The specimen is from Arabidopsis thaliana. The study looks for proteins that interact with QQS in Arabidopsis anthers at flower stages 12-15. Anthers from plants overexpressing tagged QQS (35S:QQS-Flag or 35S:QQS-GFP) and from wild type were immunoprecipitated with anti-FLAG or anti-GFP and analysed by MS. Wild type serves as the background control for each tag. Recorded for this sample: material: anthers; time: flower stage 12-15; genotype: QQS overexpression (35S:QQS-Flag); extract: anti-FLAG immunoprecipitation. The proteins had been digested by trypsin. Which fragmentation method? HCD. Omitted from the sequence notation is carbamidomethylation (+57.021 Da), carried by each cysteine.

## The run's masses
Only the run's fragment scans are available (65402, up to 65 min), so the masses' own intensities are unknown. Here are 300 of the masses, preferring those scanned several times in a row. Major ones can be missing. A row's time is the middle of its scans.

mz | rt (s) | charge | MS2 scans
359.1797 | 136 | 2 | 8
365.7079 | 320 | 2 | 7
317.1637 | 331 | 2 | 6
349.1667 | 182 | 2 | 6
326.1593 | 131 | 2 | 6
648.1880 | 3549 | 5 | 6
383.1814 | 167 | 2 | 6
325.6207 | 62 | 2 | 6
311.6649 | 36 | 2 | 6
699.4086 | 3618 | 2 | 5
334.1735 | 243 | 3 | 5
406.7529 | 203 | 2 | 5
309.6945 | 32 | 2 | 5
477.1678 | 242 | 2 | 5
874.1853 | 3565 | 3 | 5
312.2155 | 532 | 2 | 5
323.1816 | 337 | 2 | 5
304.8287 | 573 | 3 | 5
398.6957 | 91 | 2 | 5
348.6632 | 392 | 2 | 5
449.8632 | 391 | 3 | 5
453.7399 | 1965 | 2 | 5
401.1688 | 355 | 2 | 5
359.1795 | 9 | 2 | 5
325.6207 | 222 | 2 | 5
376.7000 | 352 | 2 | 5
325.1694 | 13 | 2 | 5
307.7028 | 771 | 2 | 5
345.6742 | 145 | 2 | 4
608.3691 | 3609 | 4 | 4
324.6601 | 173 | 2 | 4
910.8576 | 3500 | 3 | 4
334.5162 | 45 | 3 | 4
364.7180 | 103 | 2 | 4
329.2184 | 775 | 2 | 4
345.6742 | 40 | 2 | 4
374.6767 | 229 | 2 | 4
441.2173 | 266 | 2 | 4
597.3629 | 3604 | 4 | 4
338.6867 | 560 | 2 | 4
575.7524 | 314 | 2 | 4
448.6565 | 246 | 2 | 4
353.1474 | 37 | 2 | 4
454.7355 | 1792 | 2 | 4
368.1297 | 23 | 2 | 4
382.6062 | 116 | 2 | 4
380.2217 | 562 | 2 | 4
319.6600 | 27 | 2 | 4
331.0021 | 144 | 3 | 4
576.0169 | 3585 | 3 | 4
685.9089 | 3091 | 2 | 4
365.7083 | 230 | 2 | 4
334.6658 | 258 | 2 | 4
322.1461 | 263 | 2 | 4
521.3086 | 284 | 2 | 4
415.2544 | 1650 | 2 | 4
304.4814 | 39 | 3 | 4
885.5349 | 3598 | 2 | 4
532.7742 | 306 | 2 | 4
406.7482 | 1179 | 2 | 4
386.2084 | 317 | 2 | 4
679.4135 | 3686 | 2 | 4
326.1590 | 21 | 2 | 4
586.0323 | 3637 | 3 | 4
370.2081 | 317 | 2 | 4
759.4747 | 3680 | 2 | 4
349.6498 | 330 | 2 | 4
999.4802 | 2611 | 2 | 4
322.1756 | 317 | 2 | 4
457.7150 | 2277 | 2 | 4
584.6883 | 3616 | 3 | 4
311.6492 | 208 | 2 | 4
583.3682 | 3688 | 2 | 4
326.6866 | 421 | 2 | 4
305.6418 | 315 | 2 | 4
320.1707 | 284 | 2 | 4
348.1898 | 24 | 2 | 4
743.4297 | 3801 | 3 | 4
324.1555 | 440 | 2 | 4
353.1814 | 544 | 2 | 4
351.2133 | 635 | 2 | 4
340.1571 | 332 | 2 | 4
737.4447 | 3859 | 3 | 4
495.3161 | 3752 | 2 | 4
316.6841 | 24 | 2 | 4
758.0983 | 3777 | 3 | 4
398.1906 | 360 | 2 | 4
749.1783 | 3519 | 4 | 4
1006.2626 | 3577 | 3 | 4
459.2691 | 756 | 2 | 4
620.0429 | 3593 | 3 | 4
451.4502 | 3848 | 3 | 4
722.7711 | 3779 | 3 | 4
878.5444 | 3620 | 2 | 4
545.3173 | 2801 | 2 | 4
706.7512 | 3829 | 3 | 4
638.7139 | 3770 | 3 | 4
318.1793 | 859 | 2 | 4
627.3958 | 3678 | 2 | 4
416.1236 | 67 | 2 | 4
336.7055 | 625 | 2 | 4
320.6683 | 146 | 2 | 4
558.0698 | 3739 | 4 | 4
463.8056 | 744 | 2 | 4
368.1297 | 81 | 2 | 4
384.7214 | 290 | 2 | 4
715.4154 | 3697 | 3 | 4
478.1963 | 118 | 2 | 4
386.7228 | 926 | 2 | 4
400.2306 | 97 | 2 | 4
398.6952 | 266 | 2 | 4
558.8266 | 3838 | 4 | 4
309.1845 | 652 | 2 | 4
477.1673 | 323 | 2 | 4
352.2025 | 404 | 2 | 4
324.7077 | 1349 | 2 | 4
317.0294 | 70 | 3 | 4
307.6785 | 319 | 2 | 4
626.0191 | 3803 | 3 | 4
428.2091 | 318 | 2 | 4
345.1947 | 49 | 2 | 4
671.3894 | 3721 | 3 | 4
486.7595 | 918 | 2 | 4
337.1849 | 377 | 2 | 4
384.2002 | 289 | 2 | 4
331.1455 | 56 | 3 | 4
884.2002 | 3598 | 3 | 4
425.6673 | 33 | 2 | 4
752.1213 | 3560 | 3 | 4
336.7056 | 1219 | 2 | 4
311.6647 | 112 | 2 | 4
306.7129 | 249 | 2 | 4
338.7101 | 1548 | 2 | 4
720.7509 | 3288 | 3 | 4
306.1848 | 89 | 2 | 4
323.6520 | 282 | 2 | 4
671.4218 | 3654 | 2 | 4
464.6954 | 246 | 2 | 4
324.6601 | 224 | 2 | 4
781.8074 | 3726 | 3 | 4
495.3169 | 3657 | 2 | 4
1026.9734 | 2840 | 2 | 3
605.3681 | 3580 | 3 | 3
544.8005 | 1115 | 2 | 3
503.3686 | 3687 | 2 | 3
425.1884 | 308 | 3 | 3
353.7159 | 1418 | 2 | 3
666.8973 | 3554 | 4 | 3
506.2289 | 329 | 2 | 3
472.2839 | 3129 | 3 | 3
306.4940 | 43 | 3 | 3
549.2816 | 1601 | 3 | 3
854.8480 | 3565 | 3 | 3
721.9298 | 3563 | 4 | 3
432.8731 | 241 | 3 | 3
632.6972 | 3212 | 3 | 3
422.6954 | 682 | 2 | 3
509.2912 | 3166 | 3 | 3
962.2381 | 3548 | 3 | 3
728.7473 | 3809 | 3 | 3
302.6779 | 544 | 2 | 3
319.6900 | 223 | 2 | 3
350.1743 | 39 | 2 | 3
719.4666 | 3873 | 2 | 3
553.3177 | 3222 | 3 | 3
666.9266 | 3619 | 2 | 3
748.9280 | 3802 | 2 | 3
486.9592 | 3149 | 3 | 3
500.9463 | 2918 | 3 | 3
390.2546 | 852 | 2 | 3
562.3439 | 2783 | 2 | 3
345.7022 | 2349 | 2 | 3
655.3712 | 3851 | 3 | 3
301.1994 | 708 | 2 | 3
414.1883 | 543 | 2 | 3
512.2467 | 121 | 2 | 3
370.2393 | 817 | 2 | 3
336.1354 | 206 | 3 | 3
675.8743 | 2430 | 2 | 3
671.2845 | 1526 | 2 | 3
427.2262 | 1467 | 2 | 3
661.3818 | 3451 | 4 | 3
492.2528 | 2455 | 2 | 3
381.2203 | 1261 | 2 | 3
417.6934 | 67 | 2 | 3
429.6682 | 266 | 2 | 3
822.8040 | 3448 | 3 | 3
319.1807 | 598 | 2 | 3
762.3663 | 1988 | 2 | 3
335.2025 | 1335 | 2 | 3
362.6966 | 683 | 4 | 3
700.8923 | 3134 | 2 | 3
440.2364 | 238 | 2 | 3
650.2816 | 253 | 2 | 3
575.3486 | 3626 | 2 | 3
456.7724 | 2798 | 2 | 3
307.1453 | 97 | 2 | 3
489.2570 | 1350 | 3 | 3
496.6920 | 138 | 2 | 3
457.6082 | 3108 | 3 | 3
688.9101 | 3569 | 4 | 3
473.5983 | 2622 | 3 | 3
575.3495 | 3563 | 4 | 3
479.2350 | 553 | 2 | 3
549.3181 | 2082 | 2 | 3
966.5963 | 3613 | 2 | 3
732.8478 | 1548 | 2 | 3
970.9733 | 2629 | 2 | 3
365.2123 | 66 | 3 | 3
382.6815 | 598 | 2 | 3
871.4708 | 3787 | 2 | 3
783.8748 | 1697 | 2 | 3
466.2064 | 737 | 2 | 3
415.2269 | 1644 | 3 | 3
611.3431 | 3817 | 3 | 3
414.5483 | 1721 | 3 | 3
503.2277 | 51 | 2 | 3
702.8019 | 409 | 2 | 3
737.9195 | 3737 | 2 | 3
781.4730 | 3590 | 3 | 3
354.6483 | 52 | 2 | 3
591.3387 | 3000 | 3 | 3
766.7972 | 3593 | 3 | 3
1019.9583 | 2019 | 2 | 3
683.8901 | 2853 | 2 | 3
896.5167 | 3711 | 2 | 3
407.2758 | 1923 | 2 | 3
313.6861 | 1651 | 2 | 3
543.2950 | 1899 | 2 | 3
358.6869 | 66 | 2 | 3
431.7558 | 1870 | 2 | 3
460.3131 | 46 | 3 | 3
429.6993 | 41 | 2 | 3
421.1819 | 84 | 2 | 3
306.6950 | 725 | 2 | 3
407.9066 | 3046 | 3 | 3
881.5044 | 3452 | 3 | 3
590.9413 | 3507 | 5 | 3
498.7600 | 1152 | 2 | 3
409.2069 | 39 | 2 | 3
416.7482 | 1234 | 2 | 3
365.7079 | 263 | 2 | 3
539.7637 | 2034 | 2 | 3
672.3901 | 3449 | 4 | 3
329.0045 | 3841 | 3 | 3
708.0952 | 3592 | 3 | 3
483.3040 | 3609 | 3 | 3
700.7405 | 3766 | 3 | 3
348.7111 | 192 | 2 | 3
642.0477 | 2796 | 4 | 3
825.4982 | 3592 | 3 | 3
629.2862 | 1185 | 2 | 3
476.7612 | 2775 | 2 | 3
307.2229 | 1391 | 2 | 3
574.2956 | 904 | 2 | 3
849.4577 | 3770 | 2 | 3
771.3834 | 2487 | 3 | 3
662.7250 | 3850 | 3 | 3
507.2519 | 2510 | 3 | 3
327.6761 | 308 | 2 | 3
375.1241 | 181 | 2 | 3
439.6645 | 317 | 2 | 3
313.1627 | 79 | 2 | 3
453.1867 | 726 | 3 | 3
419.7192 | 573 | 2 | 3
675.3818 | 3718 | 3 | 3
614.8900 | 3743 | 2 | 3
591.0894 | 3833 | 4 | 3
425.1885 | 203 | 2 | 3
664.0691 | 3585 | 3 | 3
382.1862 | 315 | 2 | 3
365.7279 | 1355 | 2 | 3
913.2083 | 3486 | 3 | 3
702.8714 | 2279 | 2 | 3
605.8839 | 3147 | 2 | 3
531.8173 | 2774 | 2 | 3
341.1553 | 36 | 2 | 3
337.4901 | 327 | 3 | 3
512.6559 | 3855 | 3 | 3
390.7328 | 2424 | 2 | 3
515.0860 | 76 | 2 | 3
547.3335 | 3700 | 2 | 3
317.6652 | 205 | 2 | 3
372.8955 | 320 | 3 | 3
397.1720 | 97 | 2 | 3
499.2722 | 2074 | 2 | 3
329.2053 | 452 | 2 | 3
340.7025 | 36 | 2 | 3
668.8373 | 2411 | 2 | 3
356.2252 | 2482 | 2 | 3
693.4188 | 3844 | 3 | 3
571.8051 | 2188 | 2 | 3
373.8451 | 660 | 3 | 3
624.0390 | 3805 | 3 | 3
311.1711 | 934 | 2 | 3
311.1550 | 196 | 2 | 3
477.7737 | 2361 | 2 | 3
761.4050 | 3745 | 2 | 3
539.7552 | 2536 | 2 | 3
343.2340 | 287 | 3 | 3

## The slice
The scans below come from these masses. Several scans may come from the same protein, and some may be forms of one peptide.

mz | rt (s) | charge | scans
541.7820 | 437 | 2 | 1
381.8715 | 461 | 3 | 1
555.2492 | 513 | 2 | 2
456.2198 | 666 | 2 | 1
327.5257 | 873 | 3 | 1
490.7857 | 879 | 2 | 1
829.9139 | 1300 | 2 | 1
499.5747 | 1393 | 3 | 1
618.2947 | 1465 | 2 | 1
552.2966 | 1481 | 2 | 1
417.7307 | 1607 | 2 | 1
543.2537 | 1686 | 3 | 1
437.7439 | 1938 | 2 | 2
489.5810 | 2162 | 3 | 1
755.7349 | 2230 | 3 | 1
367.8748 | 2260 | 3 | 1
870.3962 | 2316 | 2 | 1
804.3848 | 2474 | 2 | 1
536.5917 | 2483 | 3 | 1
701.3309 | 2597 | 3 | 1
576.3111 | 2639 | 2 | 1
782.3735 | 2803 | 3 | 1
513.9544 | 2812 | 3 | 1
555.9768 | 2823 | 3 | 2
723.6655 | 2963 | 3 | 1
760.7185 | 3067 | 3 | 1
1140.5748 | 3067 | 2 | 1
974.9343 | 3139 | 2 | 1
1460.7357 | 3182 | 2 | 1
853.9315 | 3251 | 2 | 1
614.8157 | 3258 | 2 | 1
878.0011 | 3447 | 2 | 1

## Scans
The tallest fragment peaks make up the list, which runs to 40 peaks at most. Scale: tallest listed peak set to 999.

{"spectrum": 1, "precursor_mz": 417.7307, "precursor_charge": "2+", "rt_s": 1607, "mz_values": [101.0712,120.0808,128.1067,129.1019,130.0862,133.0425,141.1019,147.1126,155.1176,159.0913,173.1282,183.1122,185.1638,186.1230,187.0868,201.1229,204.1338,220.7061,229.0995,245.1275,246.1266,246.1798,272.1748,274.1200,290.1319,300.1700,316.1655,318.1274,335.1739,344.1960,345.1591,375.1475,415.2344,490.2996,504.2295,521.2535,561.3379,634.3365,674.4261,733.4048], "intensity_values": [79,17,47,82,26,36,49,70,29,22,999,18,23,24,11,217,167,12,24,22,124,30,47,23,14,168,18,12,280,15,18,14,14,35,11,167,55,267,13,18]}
Identified fragments: 173.1282 (a2), 335.1739 (y3), 634.3365 (y5), 201.1229 (b2), 300.1700 (int. IW), 204.1338 (y2), 521.2535 (y4), 129.1019 (y1-18), 147.1126 (y1), 272.1748 (int. IW-28), 130.0862 (y1-17), 186.1230 (y2-18), 159.0913 (imm. W), 183.1122 (b2-18), 733.4048 (y6), 375.1475 (int. WMG), 290.1319 (int. WM-28), 318.1274 (int. WM), 504.2295 (y4-17)
Possible sequences:
* TVIWMGK - 99%
Protein: Elongation factor 2 (LOS1, Q9ASR1)

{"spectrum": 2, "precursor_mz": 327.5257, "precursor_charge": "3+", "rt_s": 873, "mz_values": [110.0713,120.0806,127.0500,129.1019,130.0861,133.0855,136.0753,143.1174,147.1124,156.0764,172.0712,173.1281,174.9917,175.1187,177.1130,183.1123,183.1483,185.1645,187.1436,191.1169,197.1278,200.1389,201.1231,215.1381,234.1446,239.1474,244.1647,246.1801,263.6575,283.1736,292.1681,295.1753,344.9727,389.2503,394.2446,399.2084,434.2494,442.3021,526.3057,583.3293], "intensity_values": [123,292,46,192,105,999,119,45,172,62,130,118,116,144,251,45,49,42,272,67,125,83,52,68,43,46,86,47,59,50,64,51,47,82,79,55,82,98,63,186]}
Identified fragments: 583.3293 (y5), 175.1187 (y1), 110.0713 (imm. H), 389.2503 (y3), 292.1681 (y5^2+), 526.3057 (y4), 263.6575 (y4^2+), 143.1174 (a2)
Possible sequences:
* IGNIGHLTR - 99%
Protein: SIT4 phosphatase-associated family protein (At1g30470, F4I6B2)

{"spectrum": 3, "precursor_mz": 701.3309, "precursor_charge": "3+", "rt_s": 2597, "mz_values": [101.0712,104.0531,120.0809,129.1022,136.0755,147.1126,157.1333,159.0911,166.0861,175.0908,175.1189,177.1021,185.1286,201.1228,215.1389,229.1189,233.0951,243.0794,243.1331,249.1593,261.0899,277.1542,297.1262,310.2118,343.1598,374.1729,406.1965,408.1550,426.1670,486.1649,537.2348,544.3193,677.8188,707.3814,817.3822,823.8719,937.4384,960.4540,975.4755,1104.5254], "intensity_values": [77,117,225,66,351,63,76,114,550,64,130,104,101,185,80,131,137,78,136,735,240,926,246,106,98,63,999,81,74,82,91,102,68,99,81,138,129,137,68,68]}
Identified fragments: 136.0755 (imm. Y), 201.1228 (a2), 823.8719 (y14^2+), 229.1189 (b2), 175.1189 (y1), 937.4384 (y16^2+), 544.3193 (y5), 707.3814 (y6), 343.1598 (b3), 101.0712 (imm. Q), 677.8188 (y12^2+)
Possible sequences:
* VENLYEGPLDDQYANAIR and a sodium ion in place of a proton (+21.982 Da), position not fixed by the fragments - 40%
* anything else - 60%
Protein: Elongation factor 2 (LOS1, Q9ASR1), if the peptide is right

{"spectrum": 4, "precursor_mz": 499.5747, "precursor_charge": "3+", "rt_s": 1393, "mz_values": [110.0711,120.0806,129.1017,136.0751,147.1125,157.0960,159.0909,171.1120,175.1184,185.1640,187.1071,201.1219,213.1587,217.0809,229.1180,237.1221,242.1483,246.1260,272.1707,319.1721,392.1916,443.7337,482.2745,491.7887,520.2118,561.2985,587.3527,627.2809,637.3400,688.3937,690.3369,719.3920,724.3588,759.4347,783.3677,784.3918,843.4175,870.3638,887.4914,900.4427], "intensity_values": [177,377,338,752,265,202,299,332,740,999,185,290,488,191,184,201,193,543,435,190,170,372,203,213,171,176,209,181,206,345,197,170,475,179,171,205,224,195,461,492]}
Identified fragments: 185.1640 (a2), 175.1184 (y1), 213.1587 (b2), 724.3588 (b6-17), 159.0909 (imm. W), 870.3638 (y7), 627.2809 (y5), 110.0711 (imm. H), 520.2118 (y8-17^2+)
Possible sequences:
* VLVEWNEGEHER - 90%
Protein: Ubiquitin carboxyl-terminal hydrolase 10 (UBP10, Q9ZSB5) (or a close relative)

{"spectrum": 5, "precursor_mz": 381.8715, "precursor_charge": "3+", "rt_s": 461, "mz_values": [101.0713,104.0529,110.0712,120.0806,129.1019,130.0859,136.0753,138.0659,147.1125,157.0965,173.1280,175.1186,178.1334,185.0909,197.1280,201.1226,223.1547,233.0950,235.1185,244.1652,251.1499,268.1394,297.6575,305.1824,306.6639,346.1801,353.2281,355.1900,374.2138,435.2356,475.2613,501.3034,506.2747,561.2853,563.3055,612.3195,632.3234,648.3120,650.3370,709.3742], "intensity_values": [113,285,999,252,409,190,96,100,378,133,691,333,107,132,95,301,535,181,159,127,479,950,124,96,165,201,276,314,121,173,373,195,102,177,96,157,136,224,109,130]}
Identified fragments: 110.0712 (imm. H), 223.1547 (a2), 251.1499 (b2), 475.2613 (y4), 175.1186 (y1), 355.1900 (y6^2+), 435.2356 (b4), 306.6639 (y5^2+), 235.1185 (int. PH), 612.3195 (y5), 157.0965 (int. PS-28), 185.0909 (int. PS), 709.3742 (y6), 297.6575 (y5-18^2+), 374.2138 (y3), 101.0713 (imm. Q)
Possible sequences:
* HLPSPHTAQR - 99%
Protein: Elongation factor 2 (LOS1, Q9ASR1)

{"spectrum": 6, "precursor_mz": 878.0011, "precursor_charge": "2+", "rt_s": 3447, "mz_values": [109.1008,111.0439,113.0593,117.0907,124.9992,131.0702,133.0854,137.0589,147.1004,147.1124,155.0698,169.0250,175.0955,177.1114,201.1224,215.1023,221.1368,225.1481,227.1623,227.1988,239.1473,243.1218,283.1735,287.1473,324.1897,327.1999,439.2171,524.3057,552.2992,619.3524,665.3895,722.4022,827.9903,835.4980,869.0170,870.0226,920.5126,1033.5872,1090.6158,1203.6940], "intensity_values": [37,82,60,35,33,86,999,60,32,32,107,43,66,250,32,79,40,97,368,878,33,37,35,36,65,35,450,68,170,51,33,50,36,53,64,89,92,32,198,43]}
Identified fragments: 439.2171 (b4), 1090.6158 (y10), 552.2992 (b5), 920.5126 (y8), 524.3057 (a5), 324.1897 (b3), 835.4980 (b8), 619.3524 (y5), 722.4022 (b7), 1203.6940 (y11), 665.3895 (b6), 1033.5872 (y9), 147.1124 (y1)
Possible sequences:
* [Gln->pyro-Glu]-QLVDLIGITSIMEVLK - 99%
Protein: SIT4 phosphatase-associated family protein (At1g30470, F4I6B2)

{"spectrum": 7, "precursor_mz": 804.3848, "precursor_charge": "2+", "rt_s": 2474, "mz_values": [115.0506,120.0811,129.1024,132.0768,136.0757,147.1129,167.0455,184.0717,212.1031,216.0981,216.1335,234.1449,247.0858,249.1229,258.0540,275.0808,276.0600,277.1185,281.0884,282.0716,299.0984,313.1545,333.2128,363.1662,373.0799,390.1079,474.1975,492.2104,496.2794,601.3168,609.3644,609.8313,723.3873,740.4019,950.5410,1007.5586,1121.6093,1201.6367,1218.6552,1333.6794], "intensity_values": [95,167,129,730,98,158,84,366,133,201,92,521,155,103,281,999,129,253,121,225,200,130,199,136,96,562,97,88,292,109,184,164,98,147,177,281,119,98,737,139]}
Identified fragments: 275.0808 (b2), 1218.6552 (y11), 390.1079 (b3), 234.1449 (y2), 496.2794 (y4), 258.0540 (b2-17), 1007.5586 (y9), 333.2128 (y3), 609.3644 (y5), 950.5410 (y8), 609.8313 (y11^2+), 147.1129 (y1), 247.0858 (a2), 740.4019 (y6), 1333.6794 (y12), 212.1031 (int. PN), 129.1024 (y1-18), 1121.6093 (y10), 601.3168 (y11-17^2+), 1201.6367 (y11-17), 136.0757 (imm. Y), 373.0799 (b3-17), 216.1335 (y2-18)
Possible sequences:
* NCDPNGPLMLYVSK - 99%
Protein: Elongation factor 2 (LOS1, Q9ASR1)

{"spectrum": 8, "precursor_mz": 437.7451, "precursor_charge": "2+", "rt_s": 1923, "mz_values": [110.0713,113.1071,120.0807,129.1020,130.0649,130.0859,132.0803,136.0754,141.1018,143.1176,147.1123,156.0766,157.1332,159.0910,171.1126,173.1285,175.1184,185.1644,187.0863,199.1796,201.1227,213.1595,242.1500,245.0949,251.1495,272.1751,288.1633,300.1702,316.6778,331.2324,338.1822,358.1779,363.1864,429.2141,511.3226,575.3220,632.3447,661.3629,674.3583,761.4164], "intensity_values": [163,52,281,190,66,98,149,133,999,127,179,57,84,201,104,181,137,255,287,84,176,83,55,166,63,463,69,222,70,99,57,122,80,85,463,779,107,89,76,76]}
Identified fragments: 575.3220 (y5), 511.3226 (y5-64), 272.1751 (a2), 300.1702 (b2), 159.0910 (imm. W), 129.1020 (y1-18), 147.1123 (y1), 201.1227 (y2-17), 358.1779 (int. PM[Oxidation]L), 331.2324 (y3), 130.0859 (y1-17), 429.2141 (int. PM[Oxidation]LA), 288.1633 (y5^2+)
Possible sequences:
* LWPM[Oxidation]LAK - 95%
Protein: Elongation factor 2 (LOS1, Q9ASR1) (or a close relative)

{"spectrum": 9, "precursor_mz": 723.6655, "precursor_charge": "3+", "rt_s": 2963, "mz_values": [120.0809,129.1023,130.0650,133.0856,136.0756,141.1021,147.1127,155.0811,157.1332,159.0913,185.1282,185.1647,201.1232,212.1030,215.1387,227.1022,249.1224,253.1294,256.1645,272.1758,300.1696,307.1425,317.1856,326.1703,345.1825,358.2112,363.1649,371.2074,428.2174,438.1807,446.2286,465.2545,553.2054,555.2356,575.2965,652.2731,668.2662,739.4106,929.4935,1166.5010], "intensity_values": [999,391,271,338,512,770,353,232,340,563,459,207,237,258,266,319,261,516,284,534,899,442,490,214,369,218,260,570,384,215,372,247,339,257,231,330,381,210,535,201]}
Identified fragments: 120.0809 (imm. F), 300.1696 (b2), 371.2074 (b3), 159.0913 (imm. W), 272.1758 (a2), 307.1425 (y2), 129.1023 (y1-18), 147.1127 (y1), 553.2054 (y4), 652.2731 (y5), 555.2356 (y9^2+), 575.2965 (b5), 438.1807 (y3), 1166.5010 (y10)
Possible sequences:
* IWAFGPETTGPNM[Oxidation]VVDMCK - 99%
Protein: Elongation factor 2 (LOS1, Q9ASR1)

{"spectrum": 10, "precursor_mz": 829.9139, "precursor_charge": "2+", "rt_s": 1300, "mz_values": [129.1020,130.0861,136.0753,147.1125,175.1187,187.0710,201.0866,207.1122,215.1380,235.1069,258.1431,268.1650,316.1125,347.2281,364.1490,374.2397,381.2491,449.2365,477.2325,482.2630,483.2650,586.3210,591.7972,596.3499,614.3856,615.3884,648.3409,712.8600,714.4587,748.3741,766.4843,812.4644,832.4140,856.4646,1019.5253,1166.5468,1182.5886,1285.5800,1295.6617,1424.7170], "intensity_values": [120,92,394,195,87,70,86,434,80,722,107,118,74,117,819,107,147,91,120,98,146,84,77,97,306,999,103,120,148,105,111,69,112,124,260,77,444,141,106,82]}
Identified fragments: 364.1490 (b3), 235.1069 (b2), 1182.5886 (y9), 207.1122 (a2), 136.0753 (imm. Y), 1019.5253 (y8), 147.1125 (y1), 1285.5800 (b10), 856.4646 (y7), 129.1020 (y1-18), 477.2325 (b4), 712.8600 (y11^2+), 258.1431 (y2-17), 374.2397 (y3), 1295.6617 (y10), 748.3741 (y12^2+), 648.3409 (y10^2+), 130.0861 (y1-17), 449.2365 (a4), 201.0866 (int. AE), 586.3210 (y5), 1424.7170 (y11), 591.7972 (y9^2+)
Possible sequences:
* YAEIYYNRPDVQK - 99%
Protein: Serine carboxypeptidase-like 25 (SCPL25, Q8L9Y0)

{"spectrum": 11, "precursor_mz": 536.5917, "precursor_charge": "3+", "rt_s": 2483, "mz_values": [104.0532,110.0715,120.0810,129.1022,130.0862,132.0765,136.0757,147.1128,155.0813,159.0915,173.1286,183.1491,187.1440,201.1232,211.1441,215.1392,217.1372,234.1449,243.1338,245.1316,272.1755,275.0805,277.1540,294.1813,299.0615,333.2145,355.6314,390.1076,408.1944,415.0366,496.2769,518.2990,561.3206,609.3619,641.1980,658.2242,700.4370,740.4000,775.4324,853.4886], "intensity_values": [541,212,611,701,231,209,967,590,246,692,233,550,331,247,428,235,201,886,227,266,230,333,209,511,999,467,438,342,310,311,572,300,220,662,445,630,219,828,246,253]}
Same neutral mass as scan 7, at another charge and at about the same time. The peaks in common include scan 7's b2, b3, y1, y2, y3, y4, y5 and y6.
Identified fragments: 136.0757 (imm. Y), 234.1449 (y2), 740.4000 (y6), 129.1022 (y1-18), 609.3619 (y5), 658.2242 (b6), 147.1128 (y1), 496.2769 (y4), 183.1491 (int. PL-28), 104.0532 (imm. M), 333.2145 (y3), 641.1980 (b6-17), 211.1441 (int. PL), 390.1076 (b3), 275.0805 (b2), 408.1944 (int. MLY), 245.1316 (int. LM), 853.4886 (y7), 155.0813 (int. GP), 130.0862 (y1-17), 277.1540 (int. LY), 217.1372 (int. LM-28)
Possible sequences:
* NCDPNGPLMLYVSK - 99%
Protein: Elongation factor 2 (LOS1, Q9ASR1)

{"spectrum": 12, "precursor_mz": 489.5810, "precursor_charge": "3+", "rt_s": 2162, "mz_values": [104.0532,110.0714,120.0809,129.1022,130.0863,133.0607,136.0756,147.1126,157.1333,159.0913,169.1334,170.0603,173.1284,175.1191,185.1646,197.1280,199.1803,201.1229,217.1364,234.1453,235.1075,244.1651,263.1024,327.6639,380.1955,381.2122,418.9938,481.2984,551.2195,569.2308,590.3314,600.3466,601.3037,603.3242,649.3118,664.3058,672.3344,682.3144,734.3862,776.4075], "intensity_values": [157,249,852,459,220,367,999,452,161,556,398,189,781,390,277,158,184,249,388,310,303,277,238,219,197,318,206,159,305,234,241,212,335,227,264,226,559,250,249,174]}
Identified fragments: 136.0756 (imm. Y), 120.0809 (imm. F), 173.1284 (int. SL-28), 672.3344 (y6), 129.1022 (y1-18), 147.1126 (y1), 381.2122 (y3), 234.1453 (y2), 551.2195 (b5-18), 235.1075 (int. FS), 682.3144 (b6), 201.1229 (int. SL), 110.0714 (imm. H), 569.2308 (b5), 664.3058 (b6-18), 130.0863 (y1-17), 327.6639 (y6-18^2+)
Possible sequences:
* ETHNSLLAGYFSK - 99%
Protein: SIT4 phosphatase-associated family protein (At1g30470, F4I6B2)

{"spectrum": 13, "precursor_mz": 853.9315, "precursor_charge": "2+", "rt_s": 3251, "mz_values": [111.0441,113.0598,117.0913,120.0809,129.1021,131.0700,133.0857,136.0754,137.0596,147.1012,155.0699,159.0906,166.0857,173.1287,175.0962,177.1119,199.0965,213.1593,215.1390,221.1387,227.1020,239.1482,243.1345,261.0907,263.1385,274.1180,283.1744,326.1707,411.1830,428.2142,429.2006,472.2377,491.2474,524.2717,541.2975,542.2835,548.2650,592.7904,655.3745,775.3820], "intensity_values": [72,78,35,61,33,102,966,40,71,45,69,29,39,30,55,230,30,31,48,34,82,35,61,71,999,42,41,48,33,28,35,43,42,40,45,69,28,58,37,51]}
Identified fragments: 261.0907 (y2-18), 775.3820 (b6), 159.0906 (imm. W)
Possible sequences:
* VM[Oxidation]QTWLPASTALLEM - 50%
* VMQTW[Oxidation]LPASTALLEM - 5%
* anything else - 45%
Protein: Elongation factor 2 (LOS1, Q9ASR1), if the peptide is right

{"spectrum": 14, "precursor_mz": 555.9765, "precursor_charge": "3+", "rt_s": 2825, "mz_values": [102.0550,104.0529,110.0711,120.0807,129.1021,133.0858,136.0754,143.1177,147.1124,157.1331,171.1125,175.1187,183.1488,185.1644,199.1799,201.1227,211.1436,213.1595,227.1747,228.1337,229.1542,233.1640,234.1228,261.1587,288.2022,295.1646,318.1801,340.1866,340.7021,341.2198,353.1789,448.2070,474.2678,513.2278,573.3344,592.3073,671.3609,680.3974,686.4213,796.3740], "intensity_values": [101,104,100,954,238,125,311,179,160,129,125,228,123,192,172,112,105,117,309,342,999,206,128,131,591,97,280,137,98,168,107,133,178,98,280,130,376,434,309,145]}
Identified fragments: 288.2022 (y2), 686.4213 (y6), 573.3344 (y5), 175.1187 (y1), 474.2678 (y4), 340.1866 (b3), 183.1488 (a2), 211.1436 (b2), 102.0550 (imm. E)
Possible sequences:
* PLEPGTQASVLVADIR - 90%
Protein: Elongation factor 2 (LOS1, Q9ASR1)

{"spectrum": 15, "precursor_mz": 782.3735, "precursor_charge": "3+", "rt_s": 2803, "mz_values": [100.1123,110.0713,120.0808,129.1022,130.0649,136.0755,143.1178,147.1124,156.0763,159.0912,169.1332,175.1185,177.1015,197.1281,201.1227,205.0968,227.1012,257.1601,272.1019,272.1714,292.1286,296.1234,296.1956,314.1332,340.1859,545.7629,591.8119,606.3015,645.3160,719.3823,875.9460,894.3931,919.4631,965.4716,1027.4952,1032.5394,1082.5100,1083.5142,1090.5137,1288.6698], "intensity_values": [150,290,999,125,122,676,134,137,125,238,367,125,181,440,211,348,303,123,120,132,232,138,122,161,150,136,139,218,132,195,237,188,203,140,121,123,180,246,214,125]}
Identified fragments: 120.0808 (imm. F), 205.0968 (b2), 227.1012 (int. PE), 110.0713 (imm. H), 875.9460 (y16^2+), 292.1286 (b3), 606.3015 (y5), 1090.5137 (y21-18^2+), 201.1227 (int. TV), 919.4631 (y17^2+), 719.3823 (y6), 177.1015 (a2), 314.1332 (int. ESP), 296.1234 (int. ESP-18), 175.1185 (y1), 1288.6698 (y12), 1032.5394 (y9), 1027.4952 (y19^2+)
Possible sequences:
* FGSSESPEVHANAAEILCTVAR - 90%
Protein: SIT4 phosphatase-associated family protein (At1g30470, F4I6B2)

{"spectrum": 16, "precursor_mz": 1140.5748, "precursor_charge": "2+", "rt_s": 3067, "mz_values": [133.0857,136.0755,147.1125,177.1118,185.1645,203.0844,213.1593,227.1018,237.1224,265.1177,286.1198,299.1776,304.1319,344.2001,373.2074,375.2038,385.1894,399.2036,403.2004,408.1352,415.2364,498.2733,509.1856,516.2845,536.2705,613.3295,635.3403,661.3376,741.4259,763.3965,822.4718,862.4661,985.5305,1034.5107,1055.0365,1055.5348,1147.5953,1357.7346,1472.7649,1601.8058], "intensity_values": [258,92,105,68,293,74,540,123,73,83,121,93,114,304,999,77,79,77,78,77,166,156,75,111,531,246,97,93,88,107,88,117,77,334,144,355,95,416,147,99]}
Identified fragments: 373.2074 (y3), 213.1593 (b2), 536.2705 (y4), 1357.7346 (y12), 1034.5107 (y9), 344.2001 (b3), 185.1645 (a2), 415.2364 (b4), 498.2733 (b5-18), 1472.7649 (y13), 227.1018 (int. PE), 286.1198 (int. MAT-18), 862.4661 (y7), 304.1319 (int. MAT), 516.2845 (b5), 763.3965 (y6), 147.1125 (y1), 1601.8058 (y14), 635.3403 (y5), 1147.5953 (y10), 661.3376 (b6-18), 136.0755 (imm. Y), 265.1177 (int. TY), 509.1856 (int. TYED), 203.0844 (int. MA), 237.1224 (int. TY-28)
Possible sequences:
* VIMATYEDPLLGDVQVYPEK - 99%
Protein: Elongation factor 2 (LOS1, Q9ASR1)

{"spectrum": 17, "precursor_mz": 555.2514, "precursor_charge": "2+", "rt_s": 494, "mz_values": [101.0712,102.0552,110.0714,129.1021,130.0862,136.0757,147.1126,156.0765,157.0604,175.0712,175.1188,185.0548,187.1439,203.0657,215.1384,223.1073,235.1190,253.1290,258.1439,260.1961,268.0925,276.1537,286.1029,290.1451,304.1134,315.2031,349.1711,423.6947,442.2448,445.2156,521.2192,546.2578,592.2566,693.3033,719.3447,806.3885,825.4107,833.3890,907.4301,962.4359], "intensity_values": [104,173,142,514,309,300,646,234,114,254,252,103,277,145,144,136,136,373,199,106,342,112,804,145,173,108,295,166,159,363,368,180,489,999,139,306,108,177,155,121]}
Identified fragments: 693.3033 (y7), 286.1029 (b3-18), 147.1126 (y1), 129.1021 (y1-18), 592.2566 (y6), 521.2192 (y5), 445.2156 (y9-18^2+), 130.0862 (y1-17), 806.3885 (y8), 349.1711 (y3), 187.1439 (int. TL-28), 175.0712 (a2), 304.1134 (b3), 907.4301 (y9), 203.0657 (b2), 215.1384 (int. TL), 185.0548 (b2-18)
Possible sequences:
* DSTLTAGDSDK - 99%
Protein: SIT4 phosphatase-associated family protein (At1g30470, F4I6B2)

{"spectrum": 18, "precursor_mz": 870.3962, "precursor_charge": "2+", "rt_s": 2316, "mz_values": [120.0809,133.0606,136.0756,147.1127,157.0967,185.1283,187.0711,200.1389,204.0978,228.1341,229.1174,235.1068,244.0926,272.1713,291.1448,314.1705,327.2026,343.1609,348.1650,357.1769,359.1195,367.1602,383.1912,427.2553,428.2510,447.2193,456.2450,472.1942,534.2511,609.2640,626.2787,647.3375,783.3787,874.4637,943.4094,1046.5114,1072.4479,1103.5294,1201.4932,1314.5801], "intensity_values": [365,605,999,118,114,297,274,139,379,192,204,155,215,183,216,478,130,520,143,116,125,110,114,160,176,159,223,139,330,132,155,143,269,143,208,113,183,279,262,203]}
Identified fragments: 136.0756 (imm. Y), 133.0606 (y1), 343.1609 (b3), 204.0978 (y2), 187.0711 (y2-17), 456.2450 (b4), 229.1174 (b2), 428.2510 (a4), 359.1195 (int. DDQ), 357.1769 (int. ENL), 383.1912 (int. GPLD), 367.1602 (y3)
Possible sequences:
* VENLYEGPLDDQYAN - 85%
* anything else - 15%
Protein: Elongation factor 2 (LOS1, Q9ASR1)

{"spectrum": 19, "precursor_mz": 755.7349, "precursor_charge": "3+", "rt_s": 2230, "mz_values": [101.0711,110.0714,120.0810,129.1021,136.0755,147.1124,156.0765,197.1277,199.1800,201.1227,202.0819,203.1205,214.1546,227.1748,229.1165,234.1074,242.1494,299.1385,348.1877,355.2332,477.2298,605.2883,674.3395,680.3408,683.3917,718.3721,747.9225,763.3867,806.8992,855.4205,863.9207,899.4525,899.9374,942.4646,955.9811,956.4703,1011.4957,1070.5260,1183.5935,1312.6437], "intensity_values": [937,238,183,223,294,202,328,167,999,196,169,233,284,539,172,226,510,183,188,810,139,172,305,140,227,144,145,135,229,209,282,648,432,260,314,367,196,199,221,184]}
Identified fragments: 199.1800 (a2), 101.0711 (imm. Q), 355.2332 (b3), 227.1748 (b2), 242.1494 (int. LQ), 955.9811 (y17^2+), 214.1546 (int. LQ-28), 863.9207 (y15^2+), 942.4646 (y8), 110.0714 (imm. H), 806.8992 (y14^2+), 129.1021 (y1-18), 147.1124 (y1), 1070.5260 (y9), 201.1227 (int. VE-28), 1011.4957 (y18-17^2+), 348.1877 (y3), 1312.6437 (y11), 605.2883 (y5), 229.1165 (int. VE), 202.0819 (int. NS), 718.3721 (y6), 680.3408 (y18^3+), 477.2298 (y4), 763.3867 (y13^2+)
Possible sequences:
* LLQLANSNVEIQSHLQENSK - 99%
Protein: SIT4 phosphatase-associated family protein (At1g30470, F4I6B2)

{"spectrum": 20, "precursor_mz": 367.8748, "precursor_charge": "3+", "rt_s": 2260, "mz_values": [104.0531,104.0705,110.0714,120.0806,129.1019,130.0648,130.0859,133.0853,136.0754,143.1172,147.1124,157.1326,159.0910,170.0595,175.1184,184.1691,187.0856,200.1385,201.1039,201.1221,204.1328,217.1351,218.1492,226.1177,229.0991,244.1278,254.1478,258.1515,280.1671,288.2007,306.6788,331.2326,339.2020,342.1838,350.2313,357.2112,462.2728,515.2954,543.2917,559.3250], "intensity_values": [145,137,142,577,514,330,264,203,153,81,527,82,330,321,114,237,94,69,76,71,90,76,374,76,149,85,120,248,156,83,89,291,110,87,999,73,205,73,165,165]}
Identified fragments: 147.1124 (y1), 129.1019 (y1-18), 218.1492 (y2), 159.0910 (imm. W), 331.2326 (y3), 130.0859 (y1-17), 462.2728 (y4), 543.2917 (b4), 559.3250 (y5), 280.1671 (y5^2+), 104.0531 (imm. M), 339.2020 (b3-18), 342.1838 (int. PML), 244.1278 (b2), 226.1177 (b2-18), 515.2954 (a4), 357.2112 (b3), 201.1221 (y2-17), 200.1385 (y2-18)
Possible sequences:
* DKLWPMLAK - 99%
Protein: Elongation factor 2 (LOS1, Q9ASR1)

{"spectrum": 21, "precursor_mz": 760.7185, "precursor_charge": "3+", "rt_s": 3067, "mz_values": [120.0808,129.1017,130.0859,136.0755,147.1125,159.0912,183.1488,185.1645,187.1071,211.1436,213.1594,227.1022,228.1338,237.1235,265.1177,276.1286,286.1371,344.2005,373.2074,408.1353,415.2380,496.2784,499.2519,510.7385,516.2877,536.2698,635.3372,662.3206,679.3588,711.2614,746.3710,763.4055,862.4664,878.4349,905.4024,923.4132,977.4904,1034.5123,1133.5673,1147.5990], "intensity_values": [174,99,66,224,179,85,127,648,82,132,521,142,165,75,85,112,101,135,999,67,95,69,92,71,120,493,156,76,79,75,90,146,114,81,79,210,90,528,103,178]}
Same neutral mass as scan 16, in a different charge state and at about the same time. The peaks in common include that scan's y1, y3, y4, y5, y6, y7, y9 and y10.
Identified fragments: 373.2074 (y3), 185.1645 (a2), 1034.5123 (y9), 213.1594 (b2), 536.2698 (y4), 136.0755 (imm. Y), 923.4132 (b8), 147.1125 (y1), 1147.5990 (y10), 228.1338 (int. VQ), 635.3372 (y5), 763.4055 (y6), 227.1022 (int. PE), 344.2005 (b3), 211.1436 (int. PL), 183.1488 (int. PL-28), 516.2877 (b5), 862.4664 (y7), 1133.5673 (b10), 286.1371 (int. LGD), 129.1017 (y1-18), 415.2380 (b4), 977.4904 (y8), 746.3710 (y6-17), 265.1177 (int. TY), 187.1071 (y3^2+), 905.4024 (b8-18), 237.1235 (int. TY-28), 496.2784 (int. PLLGD), 130.0859 (y1-17)
Possible sequences:
* VIMATYEDPLLGDVQVYPEK - 99%
Protein: Elongation factor 2 (LOS1, Q9ASR1)

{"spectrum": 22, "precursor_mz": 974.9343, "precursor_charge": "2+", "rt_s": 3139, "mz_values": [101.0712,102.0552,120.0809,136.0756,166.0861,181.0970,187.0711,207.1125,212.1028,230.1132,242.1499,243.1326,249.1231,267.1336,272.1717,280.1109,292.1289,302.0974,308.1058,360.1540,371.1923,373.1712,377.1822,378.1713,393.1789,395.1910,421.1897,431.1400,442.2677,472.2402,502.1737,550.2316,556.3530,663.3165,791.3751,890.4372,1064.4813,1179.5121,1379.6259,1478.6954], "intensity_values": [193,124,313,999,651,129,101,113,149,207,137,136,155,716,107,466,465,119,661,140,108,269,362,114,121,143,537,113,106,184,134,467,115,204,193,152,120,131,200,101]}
Identified fragments: 136.0756 (imm. Y), 267.1336 (y2), 308.1058 (b2), 166.0861 (y1), 421.1897 (b3), 550.2316 (b4), 280.1109 (a2), 292.1289 (int. YQ), 377.1822 (y3-18), 120.0809 (imm. F), 230.1132 (int. QT), 663.3165 (b5), 791.3751 (b6), 101.0712 (imm. Q), 249.1231 (y2-18), 890.4372 (b7), 212.1028 (int. QT-18), 395.1910 (y3), 242.1499 (int. LQ), 243.1326 (int. LE), 102.0552 (imm. E), 393.1789 (int. YQT), 302.0974 (int. DGE), 431.1400 (int. DGEE), 371.1923 (int. ELQ), 187.0711 (int. GE)
Possible sequences:
* CFLELQVDGEEAYQTF - 99%
Protein: Elongation factor 2 (LOS1, Q9ASR1)

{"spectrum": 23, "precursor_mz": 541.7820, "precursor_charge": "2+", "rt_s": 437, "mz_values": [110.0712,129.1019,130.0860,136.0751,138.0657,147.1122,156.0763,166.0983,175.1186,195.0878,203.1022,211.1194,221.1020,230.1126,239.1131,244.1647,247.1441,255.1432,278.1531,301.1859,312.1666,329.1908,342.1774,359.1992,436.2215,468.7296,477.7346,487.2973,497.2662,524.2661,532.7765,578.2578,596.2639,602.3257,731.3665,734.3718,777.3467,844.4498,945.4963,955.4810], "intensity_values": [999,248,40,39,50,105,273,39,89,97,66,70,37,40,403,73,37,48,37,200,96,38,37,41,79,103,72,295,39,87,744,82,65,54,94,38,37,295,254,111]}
Identified fragments: 110.0712 (imm. H), 532.7765 (precursor-18^2+), 239.1131 (b2), 487.2973 (y4), 844.4498 (y7), 945.4963 (y8), 129.1019 (y1-18), 147.1122 (y1), 468.7296 (b8^2+), 731.3665 (y6), 578.2578 (b5-18), 244.1647 (y2), 211.1194 (a2), 596.2639 (b5), 602.3257 (y5), 130.0860 (y1-17), 221.1020 (b2-18)
Possible sequences:
* HTLEDSRPK - 99%
Protein: SIT4 phosphatase-associated family protein (At1g30470, F4I6B2)

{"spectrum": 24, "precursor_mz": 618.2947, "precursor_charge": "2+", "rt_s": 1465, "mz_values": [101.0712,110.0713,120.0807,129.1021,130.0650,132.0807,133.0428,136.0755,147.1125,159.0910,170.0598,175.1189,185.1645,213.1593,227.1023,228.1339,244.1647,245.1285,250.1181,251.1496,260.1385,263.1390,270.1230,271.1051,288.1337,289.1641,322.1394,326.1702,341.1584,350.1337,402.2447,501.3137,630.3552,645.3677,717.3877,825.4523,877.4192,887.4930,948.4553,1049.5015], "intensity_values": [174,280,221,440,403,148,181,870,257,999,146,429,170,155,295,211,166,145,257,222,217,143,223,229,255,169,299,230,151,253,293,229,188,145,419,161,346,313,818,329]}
Identified fragments: 159.0910 (imm. W), 948.4553 (y8), 175.1189 (y1), 717.3877 (y6), 877.4192 (y7), 1049.5015 (y9), 402.2447 (y3), 288.1337 (b2), 501.3137 (y4), 270.1230 (b2-18), 260.1385 (a2), 228.1339 (int. LN), 630.3552 (y5), 133.0428 (imm. C(cam)), 185.1645 (int. VL-28), 289.1641 (y2), 213.1593 (int. VL), 341.1584 (b3-18)
Possible sequences:
* WTACSEVLNR - 99%
Protein: Serine carboxypeptidase-like 25 (SCPL25, Q8L9Y0)

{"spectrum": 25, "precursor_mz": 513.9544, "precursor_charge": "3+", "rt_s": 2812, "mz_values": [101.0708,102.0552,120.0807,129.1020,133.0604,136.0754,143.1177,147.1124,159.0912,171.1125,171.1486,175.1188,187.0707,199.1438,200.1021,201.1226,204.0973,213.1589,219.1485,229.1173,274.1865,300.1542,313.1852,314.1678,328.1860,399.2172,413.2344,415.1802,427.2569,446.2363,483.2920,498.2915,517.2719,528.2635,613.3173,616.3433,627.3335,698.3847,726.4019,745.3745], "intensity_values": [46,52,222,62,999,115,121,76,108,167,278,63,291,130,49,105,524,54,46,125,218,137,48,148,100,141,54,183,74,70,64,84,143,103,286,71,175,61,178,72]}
Identified fragments: 274.1865 (y2), 171.1125 (b2), 517.2719 (y5), 143.1177 (a2), 745.3745 (y7), 616.3433 (y6), 446.2363 (y4), 483.2920 (b6), 175.1188 (y1), 102.0552 (imm. E), 313.1852 (b4), 101.0708 (imm. Q)
Possible sequences:
* VAAAGIIAQEVAGDVR - 99%
Protein: Elongation factor 2 (LOS1, Q9ASR1)

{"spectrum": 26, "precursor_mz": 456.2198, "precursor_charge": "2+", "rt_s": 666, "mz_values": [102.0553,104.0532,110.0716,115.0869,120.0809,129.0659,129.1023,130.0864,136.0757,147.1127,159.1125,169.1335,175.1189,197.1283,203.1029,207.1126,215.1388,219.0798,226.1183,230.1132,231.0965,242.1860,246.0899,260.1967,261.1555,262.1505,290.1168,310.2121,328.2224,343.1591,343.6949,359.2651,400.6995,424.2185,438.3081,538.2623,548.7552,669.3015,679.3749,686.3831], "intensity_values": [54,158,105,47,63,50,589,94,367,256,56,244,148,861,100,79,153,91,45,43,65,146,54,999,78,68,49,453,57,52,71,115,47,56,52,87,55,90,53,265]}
Identified fragments: 129.1023 (y1-18), 136.0757 (imm. Y), 147.1127 (y1), 104.0532 (imm. M), 215.1388 (a2), 130.0864 (y1-17), 669.3015 (y5), 538.2623 (y4), 261.1555 (y2), 424.2185 (y3), 102.0553 (a1)
Possible sequences:
* EIMNYNK - 99%
Protein: Serine carboxypeptidase-like 25 (SCPL25, Q8L9Y0)

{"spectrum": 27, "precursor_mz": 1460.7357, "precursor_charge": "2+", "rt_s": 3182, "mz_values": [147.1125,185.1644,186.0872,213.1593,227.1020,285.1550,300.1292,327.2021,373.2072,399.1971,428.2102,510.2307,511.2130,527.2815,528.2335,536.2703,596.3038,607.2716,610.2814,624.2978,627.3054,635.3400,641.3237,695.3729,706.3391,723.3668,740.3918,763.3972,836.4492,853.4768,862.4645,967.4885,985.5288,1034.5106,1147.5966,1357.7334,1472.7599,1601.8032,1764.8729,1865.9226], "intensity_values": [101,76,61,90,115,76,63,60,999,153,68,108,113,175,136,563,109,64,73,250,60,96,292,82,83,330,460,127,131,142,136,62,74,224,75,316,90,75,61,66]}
Relative to scan 16, the neutral mass is about 640.32 Da heavier. Shared peaks include that scan's y5, y6, y7, y9, y10, y12, y13 and y14.
Identified fragments: 373.2072 (y3), 536.2703 (y4), 740.3918 (b7), 723.3668 (b7-17), 1357.7334 (y12), 641.3237 (b6), 624.2978 (b6-17), 1034.5106 (y9), 527.2815 (b5), 399.1971 (int. NANV), 853.4768 (b8), 862.4645 (y7), 836.4492 (b8-17), 763.3972 (y6), 227.1020 (int. PE), 147.1125 (y1), 635.3400 (y5), 213.1593 (b2), 1472.7599 (y13), 285.1550 (int. ANV), 185.1644 (a2), 1147.5966 (y10), 1601.8032 (y14), 428.2102 (int. IENA), 1865.9226 (y16), 300.1292 (int. NAN), 967.4885 (b9-17), 186.0872 (int. NA), 1764.8729 (y15), 327.2021 (int. NVI)
Possible sequences:
* VIENANVIMATYEDPLLGDVQVYPEK - 99%
Protein: Elongation factor 2 (LOS1, Q9ASR1)

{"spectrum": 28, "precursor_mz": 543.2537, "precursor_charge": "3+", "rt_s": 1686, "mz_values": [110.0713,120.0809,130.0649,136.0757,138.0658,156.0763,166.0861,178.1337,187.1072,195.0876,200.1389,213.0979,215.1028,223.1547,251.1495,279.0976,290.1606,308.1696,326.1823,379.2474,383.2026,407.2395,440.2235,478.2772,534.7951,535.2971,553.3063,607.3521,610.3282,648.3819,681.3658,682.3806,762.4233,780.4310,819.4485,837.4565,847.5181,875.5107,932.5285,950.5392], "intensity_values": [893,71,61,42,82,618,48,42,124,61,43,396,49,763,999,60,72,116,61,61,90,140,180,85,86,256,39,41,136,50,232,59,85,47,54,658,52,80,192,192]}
Identified fragments: 110.0713 (imm. H), 120.0809 (imm. F), 136.0757 (imm. Y)
Possible sequences:
* TYHQLISTCDFSR - 60%
* anything else - 40%
Protein: Serine carboxypeptidase-like 25 (SCPL25, Q8L9Y0), if the peptide is right

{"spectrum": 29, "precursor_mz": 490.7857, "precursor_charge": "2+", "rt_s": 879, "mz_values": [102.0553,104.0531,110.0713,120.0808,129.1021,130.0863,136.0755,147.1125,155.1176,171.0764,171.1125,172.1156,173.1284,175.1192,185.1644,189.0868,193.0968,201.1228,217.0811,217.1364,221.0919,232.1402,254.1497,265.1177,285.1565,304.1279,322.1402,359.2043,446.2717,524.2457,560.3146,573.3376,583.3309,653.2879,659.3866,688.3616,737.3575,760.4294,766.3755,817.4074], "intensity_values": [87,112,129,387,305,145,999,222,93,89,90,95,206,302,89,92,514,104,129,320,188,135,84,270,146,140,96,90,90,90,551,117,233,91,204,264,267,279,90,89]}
Identified fragments: 175.1192 (y1), 583.3309 (y5), 285.1565 (b3), 110.0713 (imm. H), 171.1125 (b2)
Possible sequences:
* IGNIGHLTR - 90%
Protein: SIT4 phosphatase-associated family protein (At1g30470, F4I6B2)
Probably co-isolated: GYTVNATVR/2 at m/z 490.76, with 221.0919 (b2), 322.1402 (b3), 446.2717 (y4), 560.3146 (y5), 659.3866 (y6), 760.4294 (y7)

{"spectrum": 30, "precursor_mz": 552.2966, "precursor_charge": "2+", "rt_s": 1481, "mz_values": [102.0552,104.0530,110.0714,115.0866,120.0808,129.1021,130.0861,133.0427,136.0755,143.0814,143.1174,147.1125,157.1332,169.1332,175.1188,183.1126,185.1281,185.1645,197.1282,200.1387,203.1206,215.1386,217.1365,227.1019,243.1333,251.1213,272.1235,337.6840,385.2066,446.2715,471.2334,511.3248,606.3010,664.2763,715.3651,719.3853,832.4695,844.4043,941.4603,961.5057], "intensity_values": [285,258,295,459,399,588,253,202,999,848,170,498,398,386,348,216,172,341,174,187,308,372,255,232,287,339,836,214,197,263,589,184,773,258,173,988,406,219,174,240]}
Against scan 15, this peptide measures about 1241.52 Da lighter. Recurring here: scan 15's y1, y5 and y6.
Identified fragments: 719.3853 (y6), 143.0814 (b2), 272.1235 (b3), 606.3010 (y5), 115.0866 (a2), 832.4695 (y7), 175.1188 (y1), 102.0552 (imm. E), 446.2715 (y4), 961.5057 (y8), 133.0427 (imm. C(cam)), 385.2066 (b4)
Possible sequences:
* AAEILCTVAR - 99%
Protein: SIT4 phosphatase-associated family protein (At1g30470, F4I6B2)

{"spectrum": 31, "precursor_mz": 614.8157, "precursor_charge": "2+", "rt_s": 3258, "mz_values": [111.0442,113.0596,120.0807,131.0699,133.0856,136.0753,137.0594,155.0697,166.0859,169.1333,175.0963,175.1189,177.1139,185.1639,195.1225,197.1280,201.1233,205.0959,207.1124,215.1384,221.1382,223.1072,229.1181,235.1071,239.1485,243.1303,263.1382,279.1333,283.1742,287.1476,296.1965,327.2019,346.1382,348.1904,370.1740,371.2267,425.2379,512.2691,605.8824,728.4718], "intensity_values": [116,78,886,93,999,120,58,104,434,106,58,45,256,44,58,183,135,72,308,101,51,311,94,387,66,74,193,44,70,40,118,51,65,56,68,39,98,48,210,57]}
Identified fragments: 120.0807 (imm. F), 166.0859 (y1), 235.1071 (b2), 223.1072 (y2), 207.1124 (a2), 197.1280 (int. PV), 201.1233 (int. VE-28), 136.0753 (imm. Y), 296.1965 (int. PVV), 169.1333 (int. PV-28), 425.2379 (int. PVVE), 229.1181 (int. VE), 205.0959 (y2-18), 370.1740 (y3), 348.1904 (b3), 512.2691 (int. PVVES)
Possible sequences:
* AYLPVVESFGF - 99%
Protein: Elongation factor 2 (LOS1, Q9ASR1)

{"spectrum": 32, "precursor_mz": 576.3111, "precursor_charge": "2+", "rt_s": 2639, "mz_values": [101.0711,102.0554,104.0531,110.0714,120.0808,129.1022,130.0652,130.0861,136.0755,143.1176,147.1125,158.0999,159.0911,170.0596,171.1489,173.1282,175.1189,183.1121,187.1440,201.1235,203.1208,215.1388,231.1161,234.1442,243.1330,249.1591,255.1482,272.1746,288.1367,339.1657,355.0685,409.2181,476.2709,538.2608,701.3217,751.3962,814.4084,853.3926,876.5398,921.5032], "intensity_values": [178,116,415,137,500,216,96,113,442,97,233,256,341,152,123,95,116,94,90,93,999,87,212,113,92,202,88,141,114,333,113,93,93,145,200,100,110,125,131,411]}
Identified fragments: 203.1208 (a2), 120.0808 (imm. F), 104.0531 (imm. M), 921.5032 (y8), 147.1125 (y1), 129.1022 (y1-18), 231.1161 (b2), 101.0711 (imm. Q), 288.1367 (b3), 130.0861 (y1-17), 751.3962 (y6)
Possible sequences:
* MVGLDQFITK - 65%
* anything else - 35%
Protein: Elongation factor 2 (LOS1, Q9ASR1), if the peptide is right

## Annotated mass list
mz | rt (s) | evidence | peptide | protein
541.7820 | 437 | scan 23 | HTLEDSRPK | SIT4 phosphatase-associated family protein (F4I6B2)
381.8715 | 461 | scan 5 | HLPSPHTAQR | LOS1
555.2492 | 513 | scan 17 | DSTLTAGDSDK | SIT4 phosphatase-associated family protein (F4I6B2)
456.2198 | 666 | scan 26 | EIMNYNK | SCPL25
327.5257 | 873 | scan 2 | IGNIGHLTR | SIT4 phosphatase-associated family protein (F4I6B2)
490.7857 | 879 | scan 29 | IGNIGHLTR | SIT4 phosphatase-associated family protein (F4I6B2)
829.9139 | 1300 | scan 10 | YAEIYYNRPDVQK | SCPL25
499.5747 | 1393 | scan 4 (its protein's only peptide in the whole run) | VLVEWNEGEHER | UBP10 (or a close relative) (rests on one peptide)
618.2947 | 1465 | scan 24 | WTACSEVLNR | SCPL25
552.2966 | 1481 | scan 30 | AAEILCTVAR | SIT4 phosphatase-associated family protein (F4I6B2)
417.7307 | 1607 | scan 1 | TVIWMGK | LOS1
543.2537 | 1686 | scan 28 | TYHQLISTCDFSR (uncertain) | SCPL25, if the peptide is right
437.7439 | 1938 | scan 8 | LWPM[Oxidation]LAK | LOS1 (or a close relative)
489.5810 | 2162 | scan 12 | ETHNSLLAGYFSK | SIT4 phosphatase-associated family protein (F4I6B2)
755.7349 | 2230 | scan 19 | LLQLANSNVEIQSHLQENSK | SIT4 phosphatase-associated family protein (F4I6B2)
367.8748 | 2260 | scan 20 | DKLWPMLAK | LOS1
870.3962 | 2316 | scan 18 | VENLYEGPLDDQYAN | LOS1
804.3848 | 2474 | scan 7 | NCDPNGPLMLYVSK | LOS1
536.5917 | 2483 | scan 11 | NCDPNGPLMLYVSK | LOS1
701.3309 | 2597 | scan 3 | VENLYEGPLDDQYANAIR and a sodium ion in place of a proton (+21.982 Da), position not fixed by the fragments (only a guess) | LOS1, if the peptide is right
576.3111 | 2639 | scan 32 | MVGLDQFITK (uncertain) | LOS1, if the peptide is right
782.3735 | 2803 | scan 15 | FGSSESPEVHANAAEILCTVAR | SIT4 phosphatase-associated family protein (F4I6B2)
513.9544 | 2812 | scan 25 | VAAAGIIAQEVAGDVR | LOS1
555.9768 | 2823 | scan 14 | PLEPGTQASVLVADIR | LOS1
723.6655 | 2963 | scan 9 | IWAFGPETTGPNM[Oxidation]VVDMCK | LOS1
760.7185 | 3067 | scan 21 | VIMATYEDPLLGDVQVYPEK | LOS1
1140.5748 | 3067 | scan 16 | VIMATYEDPLLGDVQVYPEK | LOS1
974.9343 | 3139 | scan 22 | CFLELQVDGEEAYQTF | LOS1
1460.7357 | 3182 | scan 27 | VIENANVIMATYEDPLLGDVQVYPEK | LOS1
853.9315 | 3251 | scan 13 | VM[Oxidation]QTWLPASTALLEM (only a guess) | LOS1, if the peptide is right
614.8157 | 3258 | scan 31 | AYLPVVESFGF | LOS1
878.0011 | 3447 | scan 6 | [Gln->pyro-Glu]-QLVDLIGITSIMEVLK | SIT4 phosphatase-associated family protein (F4I6B2)

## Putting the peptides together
- Scans 1, 5, 7, 8, 9, 11, 14, 16, 18, 20, 21, 22, 25, 27 and 31: 13 peptides of Elongation factor 2 (LOS1, Q9ASR1). These scans cover residues 40-55, 163-178, 181-206, 292-300, 339-348, 351-365, 369-382, 432-438, 634-652, 771-781 and 809-824 of its 843 residues. 1 of the peptides could also come from a close relative. Scans 3, 13 and 32 may belong here too.
- Scans 2, 6, 12, 15, 17, 19, 23, 29 and 30: 8 peptides of SIT4 phosphatase-associated family protein (At1g30470, F4I6B2). These scans cover residues 115-127, 153-168, 201-222, 244-252, 416-426, 441-449 and 454-473 of its 811 residues.
- Scans 10, 24 and 26: 3 peptides of Serine carboxypeptidase-like 25 (SCPL25, Q8L9Y0). These scans cover residues 197-203, 330-342 and 355-364 of its 473 residues. Scan 28 may belong here too.